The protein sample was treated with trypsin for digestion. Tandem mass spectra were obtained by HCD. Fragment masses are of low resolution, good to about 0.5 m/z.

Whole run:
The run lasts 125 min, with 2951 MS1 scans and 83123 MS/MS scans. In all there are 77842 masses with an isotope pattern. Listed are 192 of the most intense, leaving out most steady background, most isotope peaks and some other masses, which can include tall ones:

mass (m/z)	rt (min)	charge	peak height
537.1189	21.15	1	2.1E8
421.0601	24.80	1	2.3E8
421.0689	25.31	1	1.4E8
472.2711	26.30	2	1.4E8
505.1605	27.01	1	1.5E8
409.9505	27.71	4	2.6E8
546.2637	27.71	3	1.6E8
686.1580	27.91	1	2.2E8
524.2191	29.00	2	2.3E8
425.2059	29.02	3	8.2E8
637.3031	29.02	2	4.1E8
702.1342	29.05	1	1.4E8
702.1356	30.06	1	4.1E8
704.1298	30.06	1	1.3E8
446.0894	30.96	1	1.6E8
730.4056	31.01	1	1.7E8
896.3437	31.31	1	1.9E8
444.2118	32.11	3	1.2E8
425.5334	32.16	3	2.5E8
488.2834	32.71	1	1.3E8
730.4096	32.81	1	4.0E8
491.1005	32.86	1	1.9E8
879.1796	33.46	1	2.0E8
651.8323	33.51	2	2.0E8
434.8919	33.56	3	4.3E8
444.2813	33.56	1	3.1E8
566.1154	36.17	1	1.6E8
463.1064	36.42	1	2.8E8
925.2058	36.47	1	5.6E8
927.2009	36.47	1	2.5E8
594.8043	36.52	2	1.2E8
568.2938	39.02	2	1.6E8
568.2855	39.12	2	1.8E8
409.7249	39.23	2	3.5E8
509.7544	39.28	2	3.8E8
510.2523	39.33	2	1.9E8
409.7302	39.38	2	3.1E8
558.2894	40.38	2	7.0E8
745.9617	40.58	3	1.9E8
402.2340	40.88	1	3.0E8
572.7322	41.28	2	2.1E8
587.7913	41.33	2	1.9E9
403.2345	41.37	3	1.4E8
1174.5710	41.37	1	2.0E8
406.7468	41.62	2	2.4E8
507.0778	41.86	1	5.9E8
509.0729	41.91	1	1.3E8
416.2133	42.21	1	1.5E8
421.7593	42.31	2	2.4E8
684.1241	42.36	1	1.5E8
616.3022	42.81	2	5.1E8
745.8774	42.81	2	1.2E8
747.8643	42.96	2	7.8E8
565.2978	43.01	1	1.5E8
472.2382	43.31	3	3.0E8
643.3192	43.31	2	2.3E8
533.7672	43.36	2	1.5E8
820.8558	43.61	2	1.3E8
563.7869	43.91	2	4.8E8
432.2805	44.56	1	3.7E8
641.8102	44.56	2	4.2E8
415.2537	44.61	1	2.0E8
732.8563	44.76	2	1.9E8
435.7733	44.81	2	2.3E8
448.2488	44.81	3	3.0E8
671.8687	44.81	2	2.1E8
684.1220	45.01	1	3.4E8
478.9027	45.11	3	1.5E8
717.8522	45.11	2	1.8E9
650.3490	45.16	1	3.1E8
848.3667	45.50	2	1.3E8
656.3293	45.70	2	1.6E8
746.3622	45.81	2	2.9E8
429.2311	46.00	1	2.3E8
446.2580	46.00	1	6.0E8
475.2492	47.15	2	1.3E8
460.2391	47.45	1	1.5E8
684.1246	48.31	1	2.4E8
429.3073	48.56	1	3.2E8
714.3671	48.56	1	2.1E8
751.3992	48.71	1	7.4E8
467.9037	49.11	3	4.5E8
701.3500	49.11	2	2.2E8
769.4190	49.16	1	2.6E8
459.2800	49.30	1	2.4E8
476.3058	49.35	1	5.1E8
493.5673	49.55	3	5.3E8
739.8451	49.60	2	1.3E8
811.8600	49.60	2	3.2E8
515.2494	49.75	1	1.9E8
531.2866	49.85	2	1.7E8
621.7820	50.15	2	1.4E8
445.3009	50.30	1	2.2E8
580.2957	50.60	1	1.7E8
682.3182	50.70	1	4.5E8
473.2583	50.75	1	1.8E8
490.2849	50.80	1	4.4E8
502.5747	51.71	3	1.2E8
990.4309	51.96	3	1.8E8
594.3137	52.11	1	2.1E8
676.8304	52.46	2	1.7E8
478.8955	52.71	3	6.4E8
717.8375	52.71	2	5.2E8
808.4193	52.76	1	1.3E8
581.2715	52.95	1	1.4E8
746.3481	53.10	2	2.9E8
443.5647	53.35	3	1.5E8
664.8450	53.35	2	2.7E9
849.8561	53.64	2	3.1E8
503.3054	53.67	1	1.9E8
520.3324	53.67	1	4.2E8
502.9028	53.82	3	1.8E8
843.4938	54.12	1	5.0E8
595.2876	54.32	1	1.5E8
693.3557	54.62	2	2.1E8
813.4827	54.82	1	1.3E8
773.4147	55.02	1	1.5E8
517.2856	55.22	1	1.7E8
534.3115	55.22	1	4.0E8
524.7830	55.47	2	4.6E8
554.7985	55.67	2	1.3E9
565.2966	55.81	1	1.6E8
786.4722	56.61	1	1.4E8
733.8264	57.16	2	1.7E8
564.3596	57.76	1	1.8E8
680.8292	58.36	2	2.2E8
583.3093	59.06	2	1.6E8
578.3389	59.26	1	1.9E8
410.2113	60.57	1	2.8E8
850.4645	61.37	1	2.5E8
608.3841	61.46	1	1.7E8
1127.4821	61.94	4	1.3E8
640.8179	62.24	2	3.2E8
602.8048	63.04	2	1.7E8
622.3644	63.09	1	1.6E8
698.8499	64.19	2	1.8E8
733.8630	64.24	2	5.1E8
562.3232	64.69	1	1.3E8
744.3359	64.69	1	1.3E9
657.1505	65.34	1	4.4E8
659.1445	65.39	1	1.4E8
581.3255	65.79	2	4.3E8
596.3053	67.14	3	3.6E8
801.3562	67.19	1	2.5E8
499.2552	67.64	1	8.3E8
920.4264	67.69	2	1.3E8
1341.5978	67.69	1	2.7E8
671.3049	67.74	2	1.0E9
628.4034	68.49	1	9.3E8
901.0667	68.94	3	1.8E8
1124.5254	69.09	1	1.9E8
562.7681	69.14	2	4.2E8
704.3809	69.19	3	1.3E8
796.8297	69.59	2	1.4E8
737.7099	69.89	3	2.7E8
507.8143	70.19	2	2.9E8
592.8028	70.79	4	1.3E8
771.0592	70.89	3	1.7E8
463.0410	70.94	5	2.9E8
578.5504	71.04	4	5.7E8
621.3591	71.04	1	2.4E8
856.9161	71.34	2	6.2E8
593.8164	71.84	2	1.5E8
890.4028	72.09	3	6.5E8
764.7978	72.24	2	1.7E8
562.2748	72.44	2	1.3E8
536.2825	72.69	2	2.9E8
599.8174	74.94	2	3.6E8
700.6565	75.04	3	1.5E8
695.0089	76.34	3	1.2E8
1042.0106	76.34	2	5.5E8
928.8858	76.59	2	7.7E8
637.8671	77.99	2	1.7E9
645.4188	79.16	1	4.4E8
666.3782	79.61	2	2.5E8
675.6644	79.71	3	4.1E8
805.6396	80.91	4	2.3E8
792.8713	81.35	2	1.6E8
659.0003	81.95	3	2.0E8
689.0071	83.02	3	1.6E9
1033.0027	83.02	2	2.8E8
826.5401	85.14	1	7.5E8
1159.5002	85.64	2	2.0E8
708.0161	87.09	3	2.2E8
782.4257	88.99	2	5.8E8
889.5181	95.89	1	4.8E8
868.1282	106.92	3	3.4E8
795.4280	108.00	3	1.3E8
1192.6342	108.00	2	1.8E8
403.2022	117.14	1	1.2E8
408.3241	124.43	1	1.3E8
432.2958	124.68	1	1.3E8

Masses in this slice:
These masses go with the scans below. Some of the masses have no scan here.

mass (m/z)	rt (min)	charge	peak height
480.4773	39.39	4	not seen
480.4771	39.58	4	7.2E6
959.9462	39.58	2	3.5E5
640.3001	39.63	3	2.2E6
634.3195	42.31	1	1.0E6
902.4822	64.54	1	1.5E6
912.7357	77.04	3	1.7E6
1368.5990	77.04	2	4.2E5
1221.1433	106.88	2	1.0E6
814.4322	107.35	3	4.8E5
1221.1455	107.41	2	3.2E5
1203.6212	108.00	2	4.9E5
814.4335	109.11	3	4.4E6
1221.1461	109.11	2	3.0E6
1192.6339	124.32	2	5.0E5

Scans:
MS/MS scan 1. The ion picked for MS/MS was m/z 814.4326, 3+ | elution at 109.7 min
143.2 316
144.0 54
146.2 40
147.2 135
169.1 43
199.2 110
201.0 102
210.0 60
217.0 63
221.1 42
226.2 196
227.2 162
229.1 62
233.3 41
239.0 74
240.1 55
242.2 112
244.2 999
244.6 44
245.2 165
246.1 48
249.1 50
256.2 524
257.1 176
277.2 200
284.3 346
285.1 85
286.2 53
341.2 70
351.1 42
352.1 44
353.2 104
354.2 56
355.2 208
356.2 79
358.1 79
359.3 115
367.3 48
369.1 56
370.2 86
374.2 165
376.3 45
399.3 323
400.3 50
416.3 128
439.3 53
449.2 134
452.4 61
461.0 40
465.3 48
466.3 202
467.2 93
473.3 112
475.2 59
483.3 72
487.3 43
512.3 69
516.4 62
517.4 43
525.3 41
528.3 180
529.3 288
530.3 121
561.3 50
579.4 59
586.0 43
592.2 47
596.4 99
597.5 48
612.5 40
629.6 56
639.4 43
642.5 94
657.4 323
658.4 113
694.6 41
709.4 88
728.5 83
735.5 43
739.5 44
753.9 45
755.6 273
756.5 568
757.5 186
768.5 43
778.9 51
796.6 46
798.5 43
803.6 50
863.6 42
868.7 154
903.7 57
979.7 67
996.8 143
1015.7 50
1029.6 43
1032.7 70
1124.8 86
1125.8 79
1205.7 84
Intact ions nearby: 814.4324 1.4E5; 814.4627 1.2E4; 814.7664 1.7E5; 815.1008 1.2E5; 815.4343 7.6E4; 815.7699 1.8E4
Peak labels: 244.2 [y2] | 756.5 [b6] | 256.2 [a2] | 284.3 [b2] | 399.3 [b3] | 657.4 [b5] | 143.2 [a1] | 529.3 [y5] | 755.6 [y7] | 226.2 [y2-H2O] | 757.5 [b6 iso1] | 528.3 [b4] | 868.7 [y8] | 996.8 [y9] | 147.2 [y1] | 416.3 [y4] | 530.3 [y5 iso1] | 359.3 [y3] | 658.4 [b5 iso1] | 642.5 [y6] | 1124.8 [y10] | 728.5 [a6] | 1032.7 [b8] | 979.7 [y9-NH3] | 400.3 [b3 iso1] | 639.4 [b5-H2O]
Assignment: [Carbamidomethyl]-ILDEEVFEGDIQQLLIIGDPK, probability 75% / other, probability 25%

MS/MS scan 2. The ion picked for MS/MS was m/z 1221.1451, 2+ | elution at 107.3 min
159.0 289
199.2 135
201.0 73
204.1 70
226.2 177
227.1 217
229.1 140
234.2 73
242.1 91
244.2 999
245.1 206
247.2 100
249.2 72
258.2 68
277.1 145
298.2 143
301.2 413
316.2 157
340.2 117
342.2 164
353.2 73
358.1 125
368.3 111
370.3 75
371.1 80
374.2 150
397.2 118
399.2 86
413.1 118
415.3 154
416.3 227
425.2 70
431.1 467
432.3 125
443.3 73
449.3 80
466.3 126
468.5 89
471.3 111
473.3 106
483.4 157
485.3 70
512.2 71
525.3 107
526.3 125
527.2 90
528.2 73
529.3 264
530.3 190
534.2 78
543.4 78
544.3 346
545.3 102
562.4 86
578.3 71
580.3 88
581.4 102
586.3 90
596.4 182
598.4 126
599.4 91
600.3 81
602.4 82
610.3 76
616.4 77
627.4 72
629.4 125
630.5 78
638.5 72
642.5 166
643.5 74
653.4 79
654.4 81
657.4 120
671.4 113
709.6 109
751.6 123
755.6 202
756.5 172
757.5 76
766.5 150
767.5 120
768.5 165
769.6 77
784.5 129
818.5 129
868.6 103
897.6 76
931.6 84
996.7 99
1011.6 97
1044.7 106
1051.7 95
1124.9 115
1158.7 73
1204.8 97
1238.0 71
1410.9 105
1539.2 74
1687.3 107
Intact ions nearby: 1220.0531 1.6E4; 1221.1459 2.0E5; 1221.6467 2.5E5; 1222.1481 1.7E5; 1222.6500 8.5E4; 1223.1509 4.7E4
Peak labels: 244.2 [y2] | 529.3 [y5] | 416.3 [y4] | 755.6 [y7] | 226.2 [y2-H2O] | 642.5 [y6] | 342.2 [y3-NH3] | 629.4 [a5] | 657.4 [b5] | 868.6 [y8] | 996.7 [y9] | 399.2 [b3 or y4-NH3] | 643.5 [y6 iso1]
Assignment: [Carbamidomethyl]-ILDEEVFEGDIQQLLIIGDPK, probability 25% / ILDE[Carbamidomethyl]EVFEGDIQQLLIIGDPK, probability 20% / ILDEE[Carbamidomethyl]VFEGDIQQLLIIGDPK, probability 20% / other, probability 35%

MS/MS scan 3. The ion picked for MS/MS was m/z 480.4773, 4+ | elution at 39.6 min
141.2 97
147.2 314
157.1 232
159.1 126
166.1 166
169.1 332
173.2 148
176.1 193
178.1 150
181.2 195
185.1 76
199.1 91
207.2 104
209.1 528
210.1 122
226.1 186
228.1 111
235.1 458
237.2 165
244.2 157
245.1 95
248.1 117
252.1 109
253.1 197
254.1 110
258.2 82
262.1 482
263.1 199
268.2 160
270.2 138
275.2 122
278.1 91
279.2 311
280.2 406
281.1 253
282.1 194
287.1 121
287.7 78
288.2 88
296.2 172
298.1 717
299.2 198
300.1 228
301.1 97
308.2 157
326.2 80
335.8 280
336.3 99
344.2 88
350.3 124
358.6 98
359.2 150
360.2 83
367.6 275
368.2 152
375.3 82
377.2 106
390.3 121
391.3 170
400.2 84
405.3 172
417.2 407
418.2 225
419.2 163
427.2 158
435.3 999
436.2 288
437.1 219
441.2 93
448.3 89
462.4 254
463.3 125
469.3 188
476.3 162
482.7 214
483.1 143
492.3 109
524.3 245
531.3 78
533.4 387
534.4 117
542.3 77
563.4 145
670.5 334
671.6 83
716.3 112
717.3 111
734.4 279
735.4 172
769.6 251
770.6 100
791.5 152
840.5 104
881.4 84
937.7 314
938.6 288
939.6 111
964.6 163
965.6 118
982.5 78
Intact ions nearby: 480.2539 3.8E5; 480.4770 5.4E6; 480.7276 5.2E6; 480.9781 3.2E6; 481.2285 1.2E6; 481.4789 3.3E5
Peak labels: 435.3 [b3] | 298.1 [b2] | 262.1 [y2] | 417.2 [b3-H2O or b11^3] | 280.2 [b2-H2O] | 533.4 [y5] | 670.5 [y6] | 147.2 [y1] | 937.7 [y9] | 436.2 [b3 iso1] | 734.4 [b6] | 462.4 [y4] | 769.6 [y7] | 469.3 [y9^2] | 735.4 [b6 iso1] | 244.2 [y2-H2O] | 270.2 [a2] | 534.4 [y5 iso1] | 840.5 [y8] | 770.6 [y7 iso1] | 881.4 [b7] | 671.6 [y6 iso1] | 375.3 [y3] | 531.3 [b9-H2O^2] | 982.5 [b8]
Assignment: C[Carbamidomethyl]HHPSDFTPAVHASLDK, probability 99%

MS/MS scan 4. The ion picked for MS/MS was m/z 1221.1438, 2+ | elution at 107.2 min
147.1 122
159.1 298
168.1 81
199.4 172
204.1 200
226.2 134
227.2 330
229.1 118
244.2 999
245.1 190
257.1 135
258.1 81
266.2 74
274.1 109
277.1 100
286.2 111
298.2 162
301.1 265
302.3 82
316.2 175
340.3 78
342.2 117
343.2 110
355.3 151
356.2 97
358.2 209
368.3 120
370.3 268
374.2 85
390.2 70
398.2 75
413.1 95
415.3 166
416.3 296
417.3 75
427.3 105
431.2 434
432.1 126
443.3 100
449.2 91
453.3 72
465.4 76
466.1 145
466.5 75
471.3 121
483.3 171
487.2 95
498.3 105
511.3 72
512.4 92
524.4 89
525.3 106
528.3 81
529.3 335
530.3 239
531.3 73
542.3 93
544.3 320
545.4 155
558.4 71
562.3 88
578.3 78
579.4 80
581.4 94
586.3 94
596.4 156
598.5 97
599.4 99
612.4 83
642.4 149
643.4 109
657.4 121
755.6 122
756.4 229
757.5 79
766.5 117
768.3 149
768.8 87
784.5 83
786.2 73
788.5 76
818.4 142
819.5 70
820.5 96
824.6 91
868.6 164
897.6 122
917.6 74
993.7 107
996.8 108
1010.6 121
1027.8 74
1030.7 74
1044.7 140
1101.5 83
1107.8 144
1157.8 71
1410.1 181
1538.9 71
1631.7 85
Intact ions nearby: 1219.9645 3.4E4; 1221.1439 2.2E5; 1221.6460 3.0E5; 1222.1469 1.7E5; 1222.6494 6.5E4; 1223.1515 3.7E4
Peak labels: 244.2 [y2] | 529.3 [y5] | 227.2 [b2] | 416.3 [y4] | 756.4 [b6] | 868.6 [y8] | 642.4 [y6] | 226.2 [y2-H2O] | 147.1 [y1] | 755.6 [y7] | 657.4 [b5] | 471.3 [b4] | 342.2 [b3] | 443.3 [a4] | 757.5 [b6 iso1] | 398.2 [y4-H2O] | 417.3 [y4 iso1] | 453.3 [b4-H2O] | 511.3 [y5-H2O] | 1538.9 [y14]
Assignment: ILDEE[Carbamidomethyl]VFEGDIQQLLIIGDPK, probability 35% / [Carbamidomethyl]-ILDEEVFEGDIQQLLIIGDPK, probability 25% / ILDE[Carbamidomethyl]EVFEGDIQQLLIIGDPK, probability 15% / other, probability 25%

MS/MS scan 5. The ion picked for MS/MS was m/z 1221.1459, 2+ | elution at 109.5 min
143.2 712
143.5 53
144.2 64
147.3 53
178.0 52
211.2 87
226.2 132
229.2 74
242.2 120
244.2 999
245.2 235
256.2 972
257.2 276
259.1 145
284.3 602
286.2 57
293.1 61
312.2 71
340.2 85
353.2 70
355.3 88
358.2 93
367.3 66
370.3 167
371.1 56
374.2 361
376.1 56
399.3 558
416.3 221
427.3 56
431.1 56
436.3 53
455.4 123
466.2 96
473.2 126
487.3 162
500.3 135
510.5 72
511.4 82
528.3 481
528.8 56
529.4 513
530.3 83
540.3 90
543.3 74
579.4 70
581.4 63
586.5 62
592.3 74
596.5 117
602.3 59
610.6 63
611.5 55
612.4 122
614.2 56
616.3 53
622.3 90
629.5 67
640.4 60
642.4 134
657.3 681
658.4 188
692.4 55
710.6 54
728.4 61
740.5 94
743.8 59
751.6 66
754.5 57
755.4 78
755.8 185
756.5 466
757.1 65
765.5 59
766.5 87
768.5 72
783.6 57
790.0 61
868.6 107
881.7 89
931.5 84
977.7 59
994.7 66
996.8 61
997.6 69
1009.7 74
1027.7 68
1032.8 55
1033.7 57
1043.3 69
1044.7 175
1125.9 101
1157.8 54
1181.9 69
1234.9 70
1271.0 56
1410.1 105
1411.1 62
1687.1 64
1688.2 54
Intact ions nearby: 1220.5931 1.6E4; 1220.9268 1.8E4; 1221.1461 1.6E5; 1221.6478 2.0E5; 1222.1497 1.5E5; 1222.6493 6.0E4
Peak labels: 244.2 [y2] | 256.2 [a2] | 143.2 [a1] | 657.3 [b5] | 284.3 [b2] | 399.3 [b3] | 529.4 [y5] | 528.3 [b4] | 756.5 [b6] | 416.3 [y4] | 658.4 [b5 iso1] | 500.3 [a4] | 642.4 [y6] | 226.2 [y2-H2O] | 868.6 [y8] | 530.3 [y5 iso1] | 511.4 [y5-H2O] | 755.4 [y7] | 510.5 [b4-H2O] | 629.5 [a5] | 728.4 [a6] | 996.8 [y9] | 640.4 [b5-NH3] | 147.3 [y1]
Assignment: [Carbamidomethyl]-ILDEEVFEGDIQQLLIIGDPK, probability 75% / other, probability 25%

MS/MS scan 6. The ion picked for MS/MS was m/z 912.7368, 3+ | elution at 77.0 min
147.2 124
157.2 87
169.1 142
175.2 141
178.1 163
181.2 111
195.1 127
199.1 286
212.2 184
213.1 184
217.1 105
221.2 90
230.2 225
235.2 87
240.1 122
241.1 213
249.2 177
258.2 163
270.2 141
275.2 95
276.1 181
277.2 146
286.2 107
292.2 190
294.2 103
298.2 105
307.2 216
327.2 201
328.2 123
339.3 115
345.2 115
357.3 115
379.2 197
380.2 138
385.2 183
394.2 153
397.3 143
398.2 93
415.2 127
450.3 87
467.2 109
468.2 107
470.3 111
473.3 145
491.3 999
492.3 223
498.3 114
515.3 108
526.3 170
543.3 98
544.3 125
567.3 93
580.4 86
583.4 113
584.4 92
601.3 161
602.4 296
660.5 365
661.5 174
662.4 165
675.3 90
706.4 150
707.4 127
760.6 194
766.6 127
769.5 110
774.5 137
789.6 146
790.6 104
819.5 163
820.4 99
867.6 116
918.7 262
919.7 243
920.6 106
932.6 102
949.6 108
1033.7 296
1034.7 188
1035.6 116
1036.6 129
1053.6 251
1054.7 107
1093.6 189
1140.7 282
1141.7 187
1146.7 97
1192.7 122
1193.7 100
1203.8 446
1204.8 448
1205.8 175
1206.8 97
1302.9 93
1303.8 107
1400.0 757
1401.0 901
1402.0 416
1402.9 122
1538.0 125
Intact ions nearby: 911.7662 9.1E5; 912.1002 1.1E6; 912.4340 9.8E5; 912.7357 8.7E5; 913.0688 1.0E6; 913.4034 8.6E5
Peak labels: 491.3 [y4] | 602.4 [y5-NH3] | 1140.7 [y10] | 1053.6 [y9] | 492.3 [y4 iso1] | 307.2 [y2] | 1093.6 [b10] | 1141.7 [y10 iso1] | 394.2 [y3] | 774.5 [b7] | 1036.6 [b9] | 766.6 [y6] | 147.2 [y1] | 1192.7 [b11] | 867.6 [y7] | 515.3 [b5] | 286.2 [b3] | 1054.7 [y9 iso1] | 1193.7 [b11 iso1] | 675.3 [b6]
Assignment: VEGDNC[Carbamidomethyl]VFDGVIYQSGETFQPSC[Carbamidomethyl]K, probability 99%

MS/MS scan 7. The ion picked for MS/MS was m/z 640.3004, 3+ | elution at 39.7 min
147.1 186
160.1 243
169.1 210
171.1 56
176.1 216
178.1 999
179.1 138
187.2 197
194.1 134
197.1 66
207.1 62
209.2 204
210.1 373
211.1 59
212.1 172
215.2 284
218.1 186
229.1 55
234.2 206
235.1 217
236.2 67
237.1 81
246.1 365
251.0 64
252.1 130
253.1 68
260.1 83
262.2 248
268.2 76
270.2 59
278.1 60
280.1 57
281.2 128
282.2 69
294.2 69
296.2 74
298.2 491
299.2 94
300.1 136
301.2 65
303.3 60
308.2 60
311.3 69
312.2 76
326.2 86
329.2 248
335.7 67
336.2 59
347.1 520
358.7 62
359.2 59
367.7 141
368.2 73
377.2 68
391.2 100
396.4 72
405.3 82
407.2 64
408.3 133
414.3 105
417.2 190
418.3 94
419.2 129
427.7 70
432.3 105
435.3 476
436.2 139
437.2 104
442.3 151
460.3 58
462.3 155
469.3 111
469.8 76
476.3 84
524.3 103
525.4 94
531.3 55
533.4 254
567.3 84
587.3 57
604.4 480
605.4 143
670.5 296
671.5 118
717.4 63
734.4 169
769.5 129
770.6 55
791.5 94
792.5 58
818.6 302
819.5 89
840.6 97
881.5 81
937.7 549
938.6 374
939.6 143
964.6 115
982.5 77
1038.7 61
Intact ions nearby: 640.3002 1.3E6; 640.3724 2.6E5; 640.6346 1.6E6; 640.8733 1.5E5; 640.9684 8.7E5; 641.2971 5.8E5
Same neutral mass as scan 3, in a different charge state and at about the same time. The peaks in common include scan 3's y2, y4, y5, y6, y7, y8, y9 and y9^2.
Peak labels: 937.7 [y9] | 347.1 [y10^3] | 298.2 [b2] | 435.3 [b3] | 938.6 [y9 iso1] | 670.5 [y6] | 533.4 [y5] | 262.2 [y2] | 147.1 [y1] | 218.1 [b3^2] | 462.3 [y4] | 367.7 [b6^2] | 436.2 [b3 iso1] | 769.5 [y7] | 281.2 [y8^3 or b2-NH3] | 671.5 [y6 iso1] | 469.3 [y9^2] | 840.6 [y8] | 881.5 [b7] | 982.5 [b8] | 407.2 [a3] | 1038.7 [y10] | 270.2 [a2] | 280.1 [b2-H2O] | 770.6 [y7 iso1] | 531.3 [b9-H2O^2]
Assignment: C[Carbamidomethyl]HHPSDFTPAVHASLDK, probability 99%

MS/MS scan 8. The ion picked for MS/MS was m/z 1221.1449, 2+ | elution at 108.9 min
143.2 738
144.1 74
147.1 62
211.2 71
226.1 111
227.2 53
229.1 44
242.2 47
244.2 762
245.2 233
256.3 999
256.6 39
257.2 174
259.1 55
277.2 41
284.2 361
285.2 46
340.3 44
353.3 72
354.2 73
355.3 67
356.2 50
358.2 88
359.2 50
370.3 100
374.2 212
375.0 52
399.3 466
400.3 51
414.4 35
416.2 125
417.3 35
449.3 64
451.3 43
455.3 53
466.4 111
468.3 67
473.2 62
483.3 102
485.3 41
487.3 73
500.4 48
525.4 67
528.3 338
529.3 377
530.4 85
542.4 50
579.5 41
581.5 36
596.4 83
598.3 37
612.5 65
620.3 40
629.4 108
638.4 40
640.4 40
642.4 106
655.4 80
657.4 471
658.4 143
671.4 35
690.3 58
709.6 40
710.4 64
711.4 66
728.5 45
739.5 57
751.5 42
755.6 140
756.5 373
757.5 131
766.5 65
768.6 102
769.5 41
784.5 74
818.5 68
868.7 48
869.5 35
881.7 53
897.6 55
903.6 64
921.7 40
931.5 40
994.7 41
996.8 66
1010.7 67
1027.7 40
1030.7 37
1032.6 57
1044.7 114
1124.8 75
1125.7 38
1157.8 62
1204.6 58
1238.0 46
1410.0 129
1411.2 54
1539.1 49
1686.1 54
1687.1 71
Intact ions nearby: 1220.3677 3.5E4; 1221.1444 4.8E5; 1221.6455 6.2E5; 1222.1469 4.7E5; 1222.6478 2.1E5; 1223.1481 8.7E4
Peak labels: 256.3 [a2] | 244.2 [y2] | 143.2 [a1] | 657.4 [b5] | 399.3 [b3] | 529.3 [y5] | 756.5 [b6] | 284.2 [b2] | 528.3 [b4] | 658.4 [b5 iso1] | 755.6 [y7] | 757.5 [b6 iso1] | 1410.0 [y13] | 416.2 [y4] | 226.1 [y2-H2O] | 629.4 [a5] | 642.4 [y6] | 530.4 [y5 iso1] | 1124.8 [y10] | 996.8 [y9] | 903.6 [b7] | 147.1 [y1] | 1204.6 [b10] | 1032.6 [b8] | 400.3 [b3 iso1] | 359.2 [y3] | 868.7 [y8] | 500.4 [a4] | 728.5 [a6] | 1125.7 [y10 iso1] | 417.3 [y4 iso1]
Assignment: [Carbamidomethyl]-ILDEEVFEGDIQQLLIIGDPK, probability 75% / other, probability 25%

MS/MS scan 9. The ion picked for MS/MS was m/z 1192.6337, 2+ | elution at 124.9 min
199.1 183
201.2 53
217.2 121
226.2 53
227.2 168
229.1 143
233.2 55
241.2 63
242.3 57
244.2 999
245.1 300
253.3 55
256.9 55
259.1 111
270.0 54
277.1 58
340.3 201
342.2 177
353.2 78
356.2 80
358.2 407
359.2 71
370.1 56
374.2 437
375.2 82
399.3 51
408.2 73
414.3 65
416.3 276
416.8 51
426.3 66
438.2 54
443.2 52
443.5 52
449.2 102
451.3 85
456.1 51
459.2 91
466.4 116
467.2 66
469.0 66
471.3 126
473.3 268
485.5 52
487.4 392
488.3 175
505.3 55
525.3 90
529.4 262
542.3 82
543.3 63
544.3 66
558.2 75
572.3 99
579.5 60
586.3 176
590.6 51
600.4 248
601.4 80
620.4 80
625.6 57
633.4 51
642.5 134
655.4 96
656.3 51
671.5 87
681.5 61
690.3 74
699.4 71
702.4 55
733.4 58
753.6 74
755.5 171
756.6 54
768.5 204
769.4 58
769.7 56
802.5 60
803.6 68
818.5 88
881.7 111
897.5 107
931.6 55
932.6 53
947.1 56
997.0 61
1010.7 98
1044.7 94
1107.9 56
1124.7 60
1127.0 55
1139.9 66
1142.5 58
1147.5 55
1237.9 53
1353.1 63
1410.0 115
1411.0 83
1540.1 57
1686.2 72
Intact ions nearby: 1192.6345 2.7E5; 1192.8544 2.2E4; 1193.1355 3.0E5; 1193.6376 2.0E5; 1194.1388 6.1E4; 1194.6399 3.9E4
Peak labels: 244.2 [y2] | 416.3 [y4] | 529.4 [y5] | 600.4 [b5] | 199.1 [a2] | 342.2 [b3] | 755.5 [y7] | 227.2 [b2] | 642.5 [y6] | 471.3 [b4] | 1410.0 [y13] | 572.3 [a5] | 818.5 [a7] | 671.5 [a6] | 1411.0 [y13 iso1] | 601.4 [b5 iso1] | 359.2 [y3] | 699.4 [b6] | 681.5 [b6-H2O] | 1124.7 [y10] | 1147.5 [b10] | 756.6 [y7 iso1] | 226.2 [y2-H2O] | 1237.9 [y11] | 443.5 [a4] | 399.3 [y4-NH3]
Assignment: ILDEEVFEGDIQQLLIIGDPK, probability 99%

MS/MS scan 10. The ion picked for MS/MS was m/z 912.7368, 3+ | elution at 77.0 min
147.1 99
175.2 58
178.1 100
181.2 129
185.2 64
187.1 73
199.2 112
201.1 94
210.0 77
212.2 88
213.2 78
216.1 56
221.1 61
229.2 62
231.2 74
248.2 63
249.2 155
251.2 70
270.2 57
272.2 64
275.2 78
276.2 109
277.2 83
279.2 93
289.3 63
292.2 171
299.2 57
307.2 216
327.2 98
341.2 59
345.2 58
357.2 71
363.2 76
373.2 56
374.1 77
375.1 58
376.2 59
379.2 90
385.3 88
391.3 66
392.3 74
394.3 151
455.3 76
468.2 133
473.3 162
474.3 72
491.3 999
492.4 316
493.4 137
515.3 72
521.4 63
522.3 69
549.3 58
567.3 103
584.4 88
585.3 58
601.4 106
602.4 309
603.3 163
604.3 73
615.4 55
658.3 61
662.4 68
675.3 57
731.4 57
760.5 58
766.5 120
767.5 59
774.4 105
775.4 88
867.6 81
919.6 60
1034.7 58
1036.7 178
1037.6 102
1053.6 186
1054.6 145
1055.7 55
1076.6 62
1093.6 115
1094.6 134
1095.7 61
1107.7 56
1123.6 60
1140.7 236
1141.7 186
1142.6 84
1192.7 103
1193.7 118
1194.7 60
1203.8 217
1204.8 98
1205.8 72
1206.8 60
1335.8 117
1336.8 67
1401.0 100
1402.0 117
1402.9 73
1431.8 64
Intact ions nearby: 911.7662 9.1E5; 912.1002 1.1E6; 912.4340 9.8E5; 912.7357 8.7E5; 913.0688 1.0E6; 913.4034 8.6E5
The same precursor as scan 6 and at about the same time. The peaks in common include that scan's y1, y2, y3, y4, y6, y7, y9 and y10.
Peak labels: 491.3 [y4] | 492.4 [y4 iso1] | 602.4 [y5-NH3] | 1140.7 [y10] | 307.2 [y2] | 1053.6 [y9] | 1141.7 [y10 iso1] | 603.3 [y5-NH3 iso1] | 473.3 [y4-H2O] | 394.3 [y3] | 1054.6 [y9 iso1] | 766.5 [y6] | 1093.6 [b10] | 601.4 [y5-H2O] | 774.4 [b7] | 1192.7 [b11] | 147.1 [y1] | 867.6 [y7] | 515.3 [b5] | 1431.8 [y12] | 289.3 [y2-H2O] | 1076.6 [b10-NH3] | 229.2 [b2] | 376.2 [y3-H2O] | 767.5 [y6 iso1] | 675.3 [b6]
Assignment: VEGDNC[Carbamidomethyl]VFDGVIYQSGETFQPSC[Carbamidomethyl]K, probability 99%

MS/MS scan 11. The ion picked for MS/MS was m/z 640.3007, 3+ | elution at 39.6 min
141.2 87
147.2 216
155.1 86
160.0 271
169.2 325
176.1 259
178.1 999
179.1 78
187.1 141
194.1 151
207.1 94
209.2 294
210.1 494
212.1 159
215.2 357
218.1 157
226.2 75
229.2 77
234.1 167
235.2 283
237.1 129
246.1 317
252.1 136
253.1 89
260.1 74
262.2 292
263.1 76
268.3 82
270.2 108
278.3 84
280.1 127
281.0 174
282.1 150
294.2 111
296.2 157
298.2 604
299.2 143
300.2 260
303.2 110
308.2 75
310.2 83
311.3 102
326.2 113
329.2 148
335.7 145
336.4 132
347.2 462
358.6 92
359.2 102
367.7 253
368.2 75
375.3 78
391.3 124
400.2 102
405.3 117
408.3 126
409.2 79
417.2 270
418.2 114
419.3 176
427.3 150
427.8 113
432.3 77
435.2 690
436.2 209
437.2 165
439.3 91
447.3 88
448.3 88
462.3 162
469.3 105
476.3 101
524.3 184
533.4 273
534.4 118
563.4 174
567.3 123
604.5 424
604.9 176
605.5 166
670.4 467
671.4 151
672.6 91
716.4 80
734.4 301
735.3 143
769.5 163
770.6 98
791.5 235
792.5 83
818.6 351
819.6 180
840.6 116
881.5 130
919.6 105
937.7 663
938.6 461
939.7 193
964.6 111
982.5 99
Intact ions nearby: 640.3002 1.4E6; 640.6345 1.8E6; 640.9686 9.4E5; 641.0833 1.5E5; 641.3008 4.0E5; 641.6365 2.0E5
Same neutral mass as scan 3, at another charge and at about the same time. Recurring here: that scan's y3, y4, y5, y6, y7, y8, y9 and y9^2.
Peak labels: 435.2 [b3] | 937.7 [y9] | 298.2 [b2] | 670.4 [y6] | 347.2 [y10^3] | 938.6 [y9 iso1] | 734.4 [b6] | 262.2 [y2] | 533.4 [y5] | 417.2 [b3-H2O] | 367.7 [b6^2] | 147.2 [y1] | 436.2 [b3 iso1] | 769.5 [y7] | 462.3 [y4] | 671.4 [y6 iso1] | 735.3 [b6 iso1] | 881.5 [b7] | 280.1 [b2-H2O] | 534.4 [y5 iso1] | 840.6 [y8] | 270.2 [a2] | 469.3 [y9^2] | 982.5 [b8] | 770.6 [y7 iso1] | 310.2 [b5^2] | 375.3 [y3]
Assignment: C[Carbamidomethyl]HHPSDFTPAVHASLDK, probability 99%

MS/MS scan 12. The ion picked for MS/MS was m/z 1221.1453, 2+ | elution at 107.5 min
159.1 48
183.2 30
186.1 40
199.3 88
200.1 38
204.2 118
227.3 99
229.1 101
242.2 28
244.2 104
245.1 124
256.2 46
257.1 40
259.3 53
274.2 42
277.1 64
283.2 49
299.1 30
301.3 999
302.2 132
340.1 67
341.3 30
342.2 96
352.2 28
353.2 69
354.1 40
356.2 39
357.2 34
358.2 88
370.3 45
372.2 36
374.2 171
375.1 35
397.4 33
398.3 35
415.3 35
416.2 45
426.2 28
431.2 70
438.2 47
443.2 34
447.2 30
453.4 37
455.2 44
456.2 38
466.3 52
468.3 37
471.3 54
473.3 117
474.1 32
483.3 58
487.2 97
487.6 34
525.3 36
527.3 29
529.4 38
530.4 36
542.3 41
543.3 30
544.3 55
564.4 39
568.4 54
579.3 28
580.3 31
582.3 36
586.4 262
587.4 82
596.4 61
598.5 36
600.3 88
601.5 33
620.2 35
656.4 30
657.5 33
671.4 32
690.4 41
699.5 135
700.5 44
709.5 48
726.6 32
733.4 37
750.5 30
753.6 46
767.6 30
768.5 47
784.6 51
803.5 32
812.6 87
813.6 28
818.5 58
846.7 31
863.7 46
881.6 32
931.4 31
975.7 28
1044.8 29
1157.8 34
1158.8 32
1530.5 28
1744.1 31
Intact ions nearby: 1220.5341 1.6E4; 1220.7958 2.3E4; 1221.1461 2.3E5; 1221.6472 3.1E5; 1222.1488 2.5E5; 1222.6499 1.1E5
Compared with scan 9, this peptide measures about 57.02 Da heavier. The peaks in common include scan 9's b2, b3, b4 and b5. Shifted by that mass: scan 9's y2 to 301.3, y3 to 416.2, y4 to 473.3, y5 to 586.4, y7 to 812.6.
Peak labels: 301.3 [y2] | 586.4 [y5] | 699.5 [y6 or b6] | 204.2 [y1] | 473.3 [y4] | 227.3 [b2] | 342.2 [b3] | 600.3 [b5] | 199.3 [a2] | 812.6 [y7] | 587.4 [y5 iso1] | 818.5 [a7] | 568.4 [y5-H2O] | 471.3 [b4] | 283.2 [y2-H2O] | 416.2 [y3] | 455.2 [y4-H2O] | 186.1 [y1-H2O] | 453.4 [b4-H2O] | 582.3 [b5-H2O] | 398.3 [y3-H2O] | 443.2 [a4] | 601.5 [b5 iso1] | 671.4 [a6] | 813.6 [y7 iso1] | 975.7 [b8]
Assignment: ILDEEVFEGDIQQLLIIGDPK[Carbamidomethyl], probability 75% / other, probability 25%

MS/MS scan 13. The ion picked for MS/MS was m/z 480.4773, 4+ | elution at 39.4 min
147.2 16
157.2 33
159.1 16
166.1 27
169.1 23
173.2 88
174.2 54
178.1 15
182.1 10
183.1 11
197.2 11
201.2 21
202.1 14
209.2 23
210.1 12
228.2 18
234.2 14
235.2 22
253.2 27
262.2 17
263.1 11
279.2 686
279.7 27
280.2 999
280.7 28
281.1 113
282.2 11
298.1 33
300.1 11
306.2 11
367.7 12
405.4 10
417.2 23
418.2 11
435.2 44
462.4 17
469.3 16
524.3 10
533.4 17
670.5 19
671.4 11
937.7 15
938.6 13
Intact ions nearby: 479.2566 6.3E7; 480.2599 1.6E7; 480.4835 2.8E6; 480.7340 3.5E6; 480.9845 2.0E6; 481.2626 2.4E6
Peak labels: 280.2 [b2-H2O] | 435.2 [b3] | 298.1 [b2] | 417.2 [b3-H2O]
Assignment: C[Carbamidomethyl]HHPSDFTPAVHASLDK, probability 99%

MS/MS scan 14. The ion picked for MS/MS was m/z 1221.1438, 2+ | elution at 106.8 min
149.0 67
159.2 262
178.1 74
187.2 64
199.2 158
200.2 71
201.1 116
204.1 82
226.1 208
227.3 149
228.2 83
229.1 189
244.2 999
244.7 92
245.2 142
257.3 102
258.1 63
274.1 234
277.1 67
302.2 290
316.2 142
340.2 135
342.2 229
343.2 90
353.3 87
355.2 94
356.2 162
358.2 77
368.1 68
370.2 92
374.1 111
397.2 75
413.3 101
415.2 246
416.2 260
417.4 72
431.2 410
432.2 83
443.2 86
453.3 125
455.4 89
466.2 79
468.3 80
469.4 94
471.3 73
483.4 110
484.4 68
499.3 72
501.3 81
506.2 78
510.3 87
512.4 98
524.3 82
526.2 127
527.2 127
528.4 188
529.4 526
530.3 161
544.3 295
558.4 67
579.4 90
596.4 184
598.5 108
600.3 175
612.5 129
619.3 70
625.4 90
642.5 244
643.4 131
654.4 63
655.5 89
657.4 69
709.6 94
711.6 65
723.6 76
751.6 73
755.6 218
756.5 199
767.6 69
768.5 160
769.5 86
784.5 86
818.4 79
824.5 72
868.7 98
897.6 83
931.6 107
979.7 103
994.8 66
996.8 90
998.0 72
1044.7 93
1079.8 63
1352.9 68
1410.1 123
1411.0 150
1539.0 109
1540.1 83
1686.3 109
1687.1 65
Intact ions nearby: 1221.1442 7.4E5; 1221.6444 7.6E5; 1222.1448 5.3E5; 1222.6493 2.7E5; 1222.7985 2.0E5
Peak labels: 244.2 [y2] | 529.4 [y5] | 416.2 [y4] | 642.5 [y6] | 342.2 [b3] | 755.6 [y7] | 528.4 [b4] | 530.3 [y5 iso1] | 199.2 [a2] | 643.4 [y6 iso1] | 1539.0 [y14] | 979.7 [y9-NH3] | 512.4 [y5-NH3] | 868.7 [y8] | 996.8 [y9] | 625.4 [y6-NH3] | 510.3 [b4-H2O] | 1540.1 [y14 iso1] | 417.4 [y4 iso1] | 657.4 [b5] | 1352.9 [y12]
Assignment: ILDE[Carbamidomethyl]EVFEGDIQQLLIIGDPK, probability 40% / ILDEE[Carbamidomethyl]VFEGDIQQLLIIGDPK, probability 20% / [Carbamidomethyl]-ILDEEVFEGDIQQLLIIGDPK, probability 10% / other, probability 30%

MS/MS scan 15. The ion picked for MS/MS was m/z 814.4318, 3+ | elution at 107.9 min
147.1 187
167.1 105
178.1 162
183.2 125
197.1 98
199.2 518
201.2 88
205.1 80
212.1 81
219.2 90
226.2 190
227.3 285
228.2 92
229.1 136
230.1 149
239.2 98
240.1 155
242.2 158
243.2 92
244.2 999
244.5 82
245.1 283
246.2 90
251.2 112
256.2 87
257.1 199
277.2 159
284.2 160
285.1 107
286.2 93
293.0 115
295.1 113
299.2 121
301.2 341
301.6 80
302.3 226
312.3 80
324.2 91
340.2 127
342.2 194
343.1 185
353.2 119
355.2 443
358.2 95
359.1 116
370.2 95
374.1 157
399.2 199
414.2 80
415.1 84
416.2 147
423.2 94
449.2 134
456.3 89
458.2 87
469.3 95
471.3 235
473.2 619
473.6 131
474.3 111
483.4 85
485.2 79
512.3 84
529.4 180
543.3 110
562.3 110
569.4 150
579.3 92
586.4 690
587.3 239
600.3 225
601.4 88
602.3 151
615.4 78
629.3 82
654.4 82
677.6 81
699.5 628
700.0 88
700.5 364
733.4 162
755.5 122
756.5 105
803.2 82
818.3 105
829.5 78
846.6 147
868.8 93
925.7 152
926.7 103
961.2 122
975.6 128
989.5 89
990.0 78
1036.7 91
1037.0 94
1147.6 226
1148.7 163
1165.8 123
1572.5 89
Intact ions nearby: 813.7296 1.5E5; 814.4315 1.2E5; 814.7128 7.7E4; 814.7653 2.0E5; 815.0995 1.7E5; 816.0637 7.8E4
Against scan 9, this peptide measures about 57.02 Da heavier. Shared peaks include that scan's b2, b3, b4, b5, b10 and y2. Moved by the same mass: scan 9's y3 to 416.2, y4 to 473.2, y5 to 586.4, y6 to 699.5.
Peak labels: 244.2 [y2] | 586.4 [y5] | 699.5 [y6] | 473.2 [y4] | 199.2 [a2] | 227.3 [b2] | 587.3 [y5 iso1] | 471.3 [b4] | 1147.6 [b10] | 600.3 [b5] | 399.2 [y3-NH3] | 342.2 [b3] | 226.2 [y2-H2O] | 147.1 [y1] | 1148.7 [b10 iso1] | 925.7 [y8] | 569.4 [y5-NH3] | 846.6 [b7] | 416.2 [y3] | 975.6 [b8] | 926.7 [y8 iso1] | 324.2 [b3-H2O] | 1036.7 [y9-NH3] | 456.3 [y4-NH3] | 601.4 [b5 iso1] | 829.5 [b7-NH3]
Assignment: ILDEEVFEGDIQQLLIIGD[Carbamidomethyl]PK, probability 70% / other, probability 30%

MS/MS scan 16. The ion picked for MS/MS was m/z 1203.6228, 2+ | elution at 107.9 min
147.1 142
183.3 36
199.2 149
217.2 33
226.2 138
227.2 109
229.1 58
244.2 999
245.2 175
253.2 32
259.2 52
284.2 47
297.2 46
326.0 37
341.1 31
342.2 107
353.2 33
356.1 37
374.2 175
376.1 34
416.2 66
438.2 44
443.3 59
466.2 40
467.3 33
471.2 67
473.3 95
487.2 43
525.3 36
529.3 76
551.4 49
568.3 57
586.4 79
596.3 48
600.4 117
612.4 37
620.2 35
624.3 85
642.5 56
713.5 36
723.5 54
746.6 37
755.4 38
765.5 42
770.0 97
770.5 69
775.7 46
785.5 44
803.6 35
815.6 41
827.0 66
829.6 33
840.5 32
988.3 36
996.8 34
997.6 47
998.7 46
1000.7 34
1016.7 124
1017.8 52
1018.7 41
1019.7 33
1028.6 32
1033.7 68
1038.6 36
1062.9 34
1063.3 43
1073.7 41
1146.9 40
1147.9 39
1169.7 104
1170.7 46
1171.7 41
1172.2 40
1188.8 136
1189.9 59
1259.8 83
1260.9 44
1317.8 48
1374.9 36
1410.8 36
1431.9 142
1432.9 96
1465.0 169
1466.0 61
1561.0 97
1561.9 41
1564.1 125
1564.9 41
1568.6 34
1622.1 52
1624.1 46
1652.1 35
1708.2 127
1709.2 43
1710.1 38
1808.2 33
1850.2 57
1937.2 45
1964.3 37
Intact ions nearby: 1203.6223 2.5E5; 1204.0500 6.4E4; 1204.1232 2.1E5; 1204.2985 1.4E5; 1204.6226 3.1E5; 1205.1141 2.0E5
Peak labels: no assignments
Assignment: not identified

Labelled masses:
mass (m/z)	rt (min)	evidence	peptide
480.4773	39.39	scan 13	C[Carbamidomethyl]HHPSDFTPAVHASLDK
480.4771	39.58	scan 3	C[Carbamidomethyl]HHPSDFTPAVHASLDK
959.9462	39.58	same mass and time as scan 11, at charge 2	C[Carbamidomethyl]HHPSDFTPAVHASLDK
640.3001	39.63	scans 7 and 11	C[Carbamidomethyl]HHPSDFTPAVHASLDK
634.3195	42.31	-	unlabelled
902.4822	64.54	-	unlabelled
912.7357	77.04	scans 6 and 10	VEGDNC[Carbamidomethyl]VFDGVIYQSGETFQPSC[Carbamidomethyl]K
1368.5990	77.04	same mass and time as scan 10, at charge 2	VEGDNC[Carbamidomethyl]VFDGVIYQSGETFQPSC[Carbamidomethyl]K
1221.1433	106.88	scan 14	ILDE[Carbamidomethyl]EVFEGDIQQLLIIGDPK (only a guess)
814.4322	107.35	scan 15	ILDEEVFEGDIQQLLIIGD[Carbamidomethyl]PK (uncertain)
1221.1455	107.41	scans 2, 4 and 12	ILDEEVFEGDIQQLLIIGDPK[Carbamidomethyl] (uncertain)
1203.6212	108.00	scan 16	unlabelled
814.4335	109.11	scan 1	[Carbamidomethyl]-ILDEEVFEGDIQQLLIIGDPK (uncertain)
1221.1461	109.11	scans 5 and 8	[Carbamidomethyl]-ILDEEVFEGDIQQLLIIGDPK (uncertain)
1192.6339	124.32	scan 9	ILDEEVFEGDIQQLLIIGDPK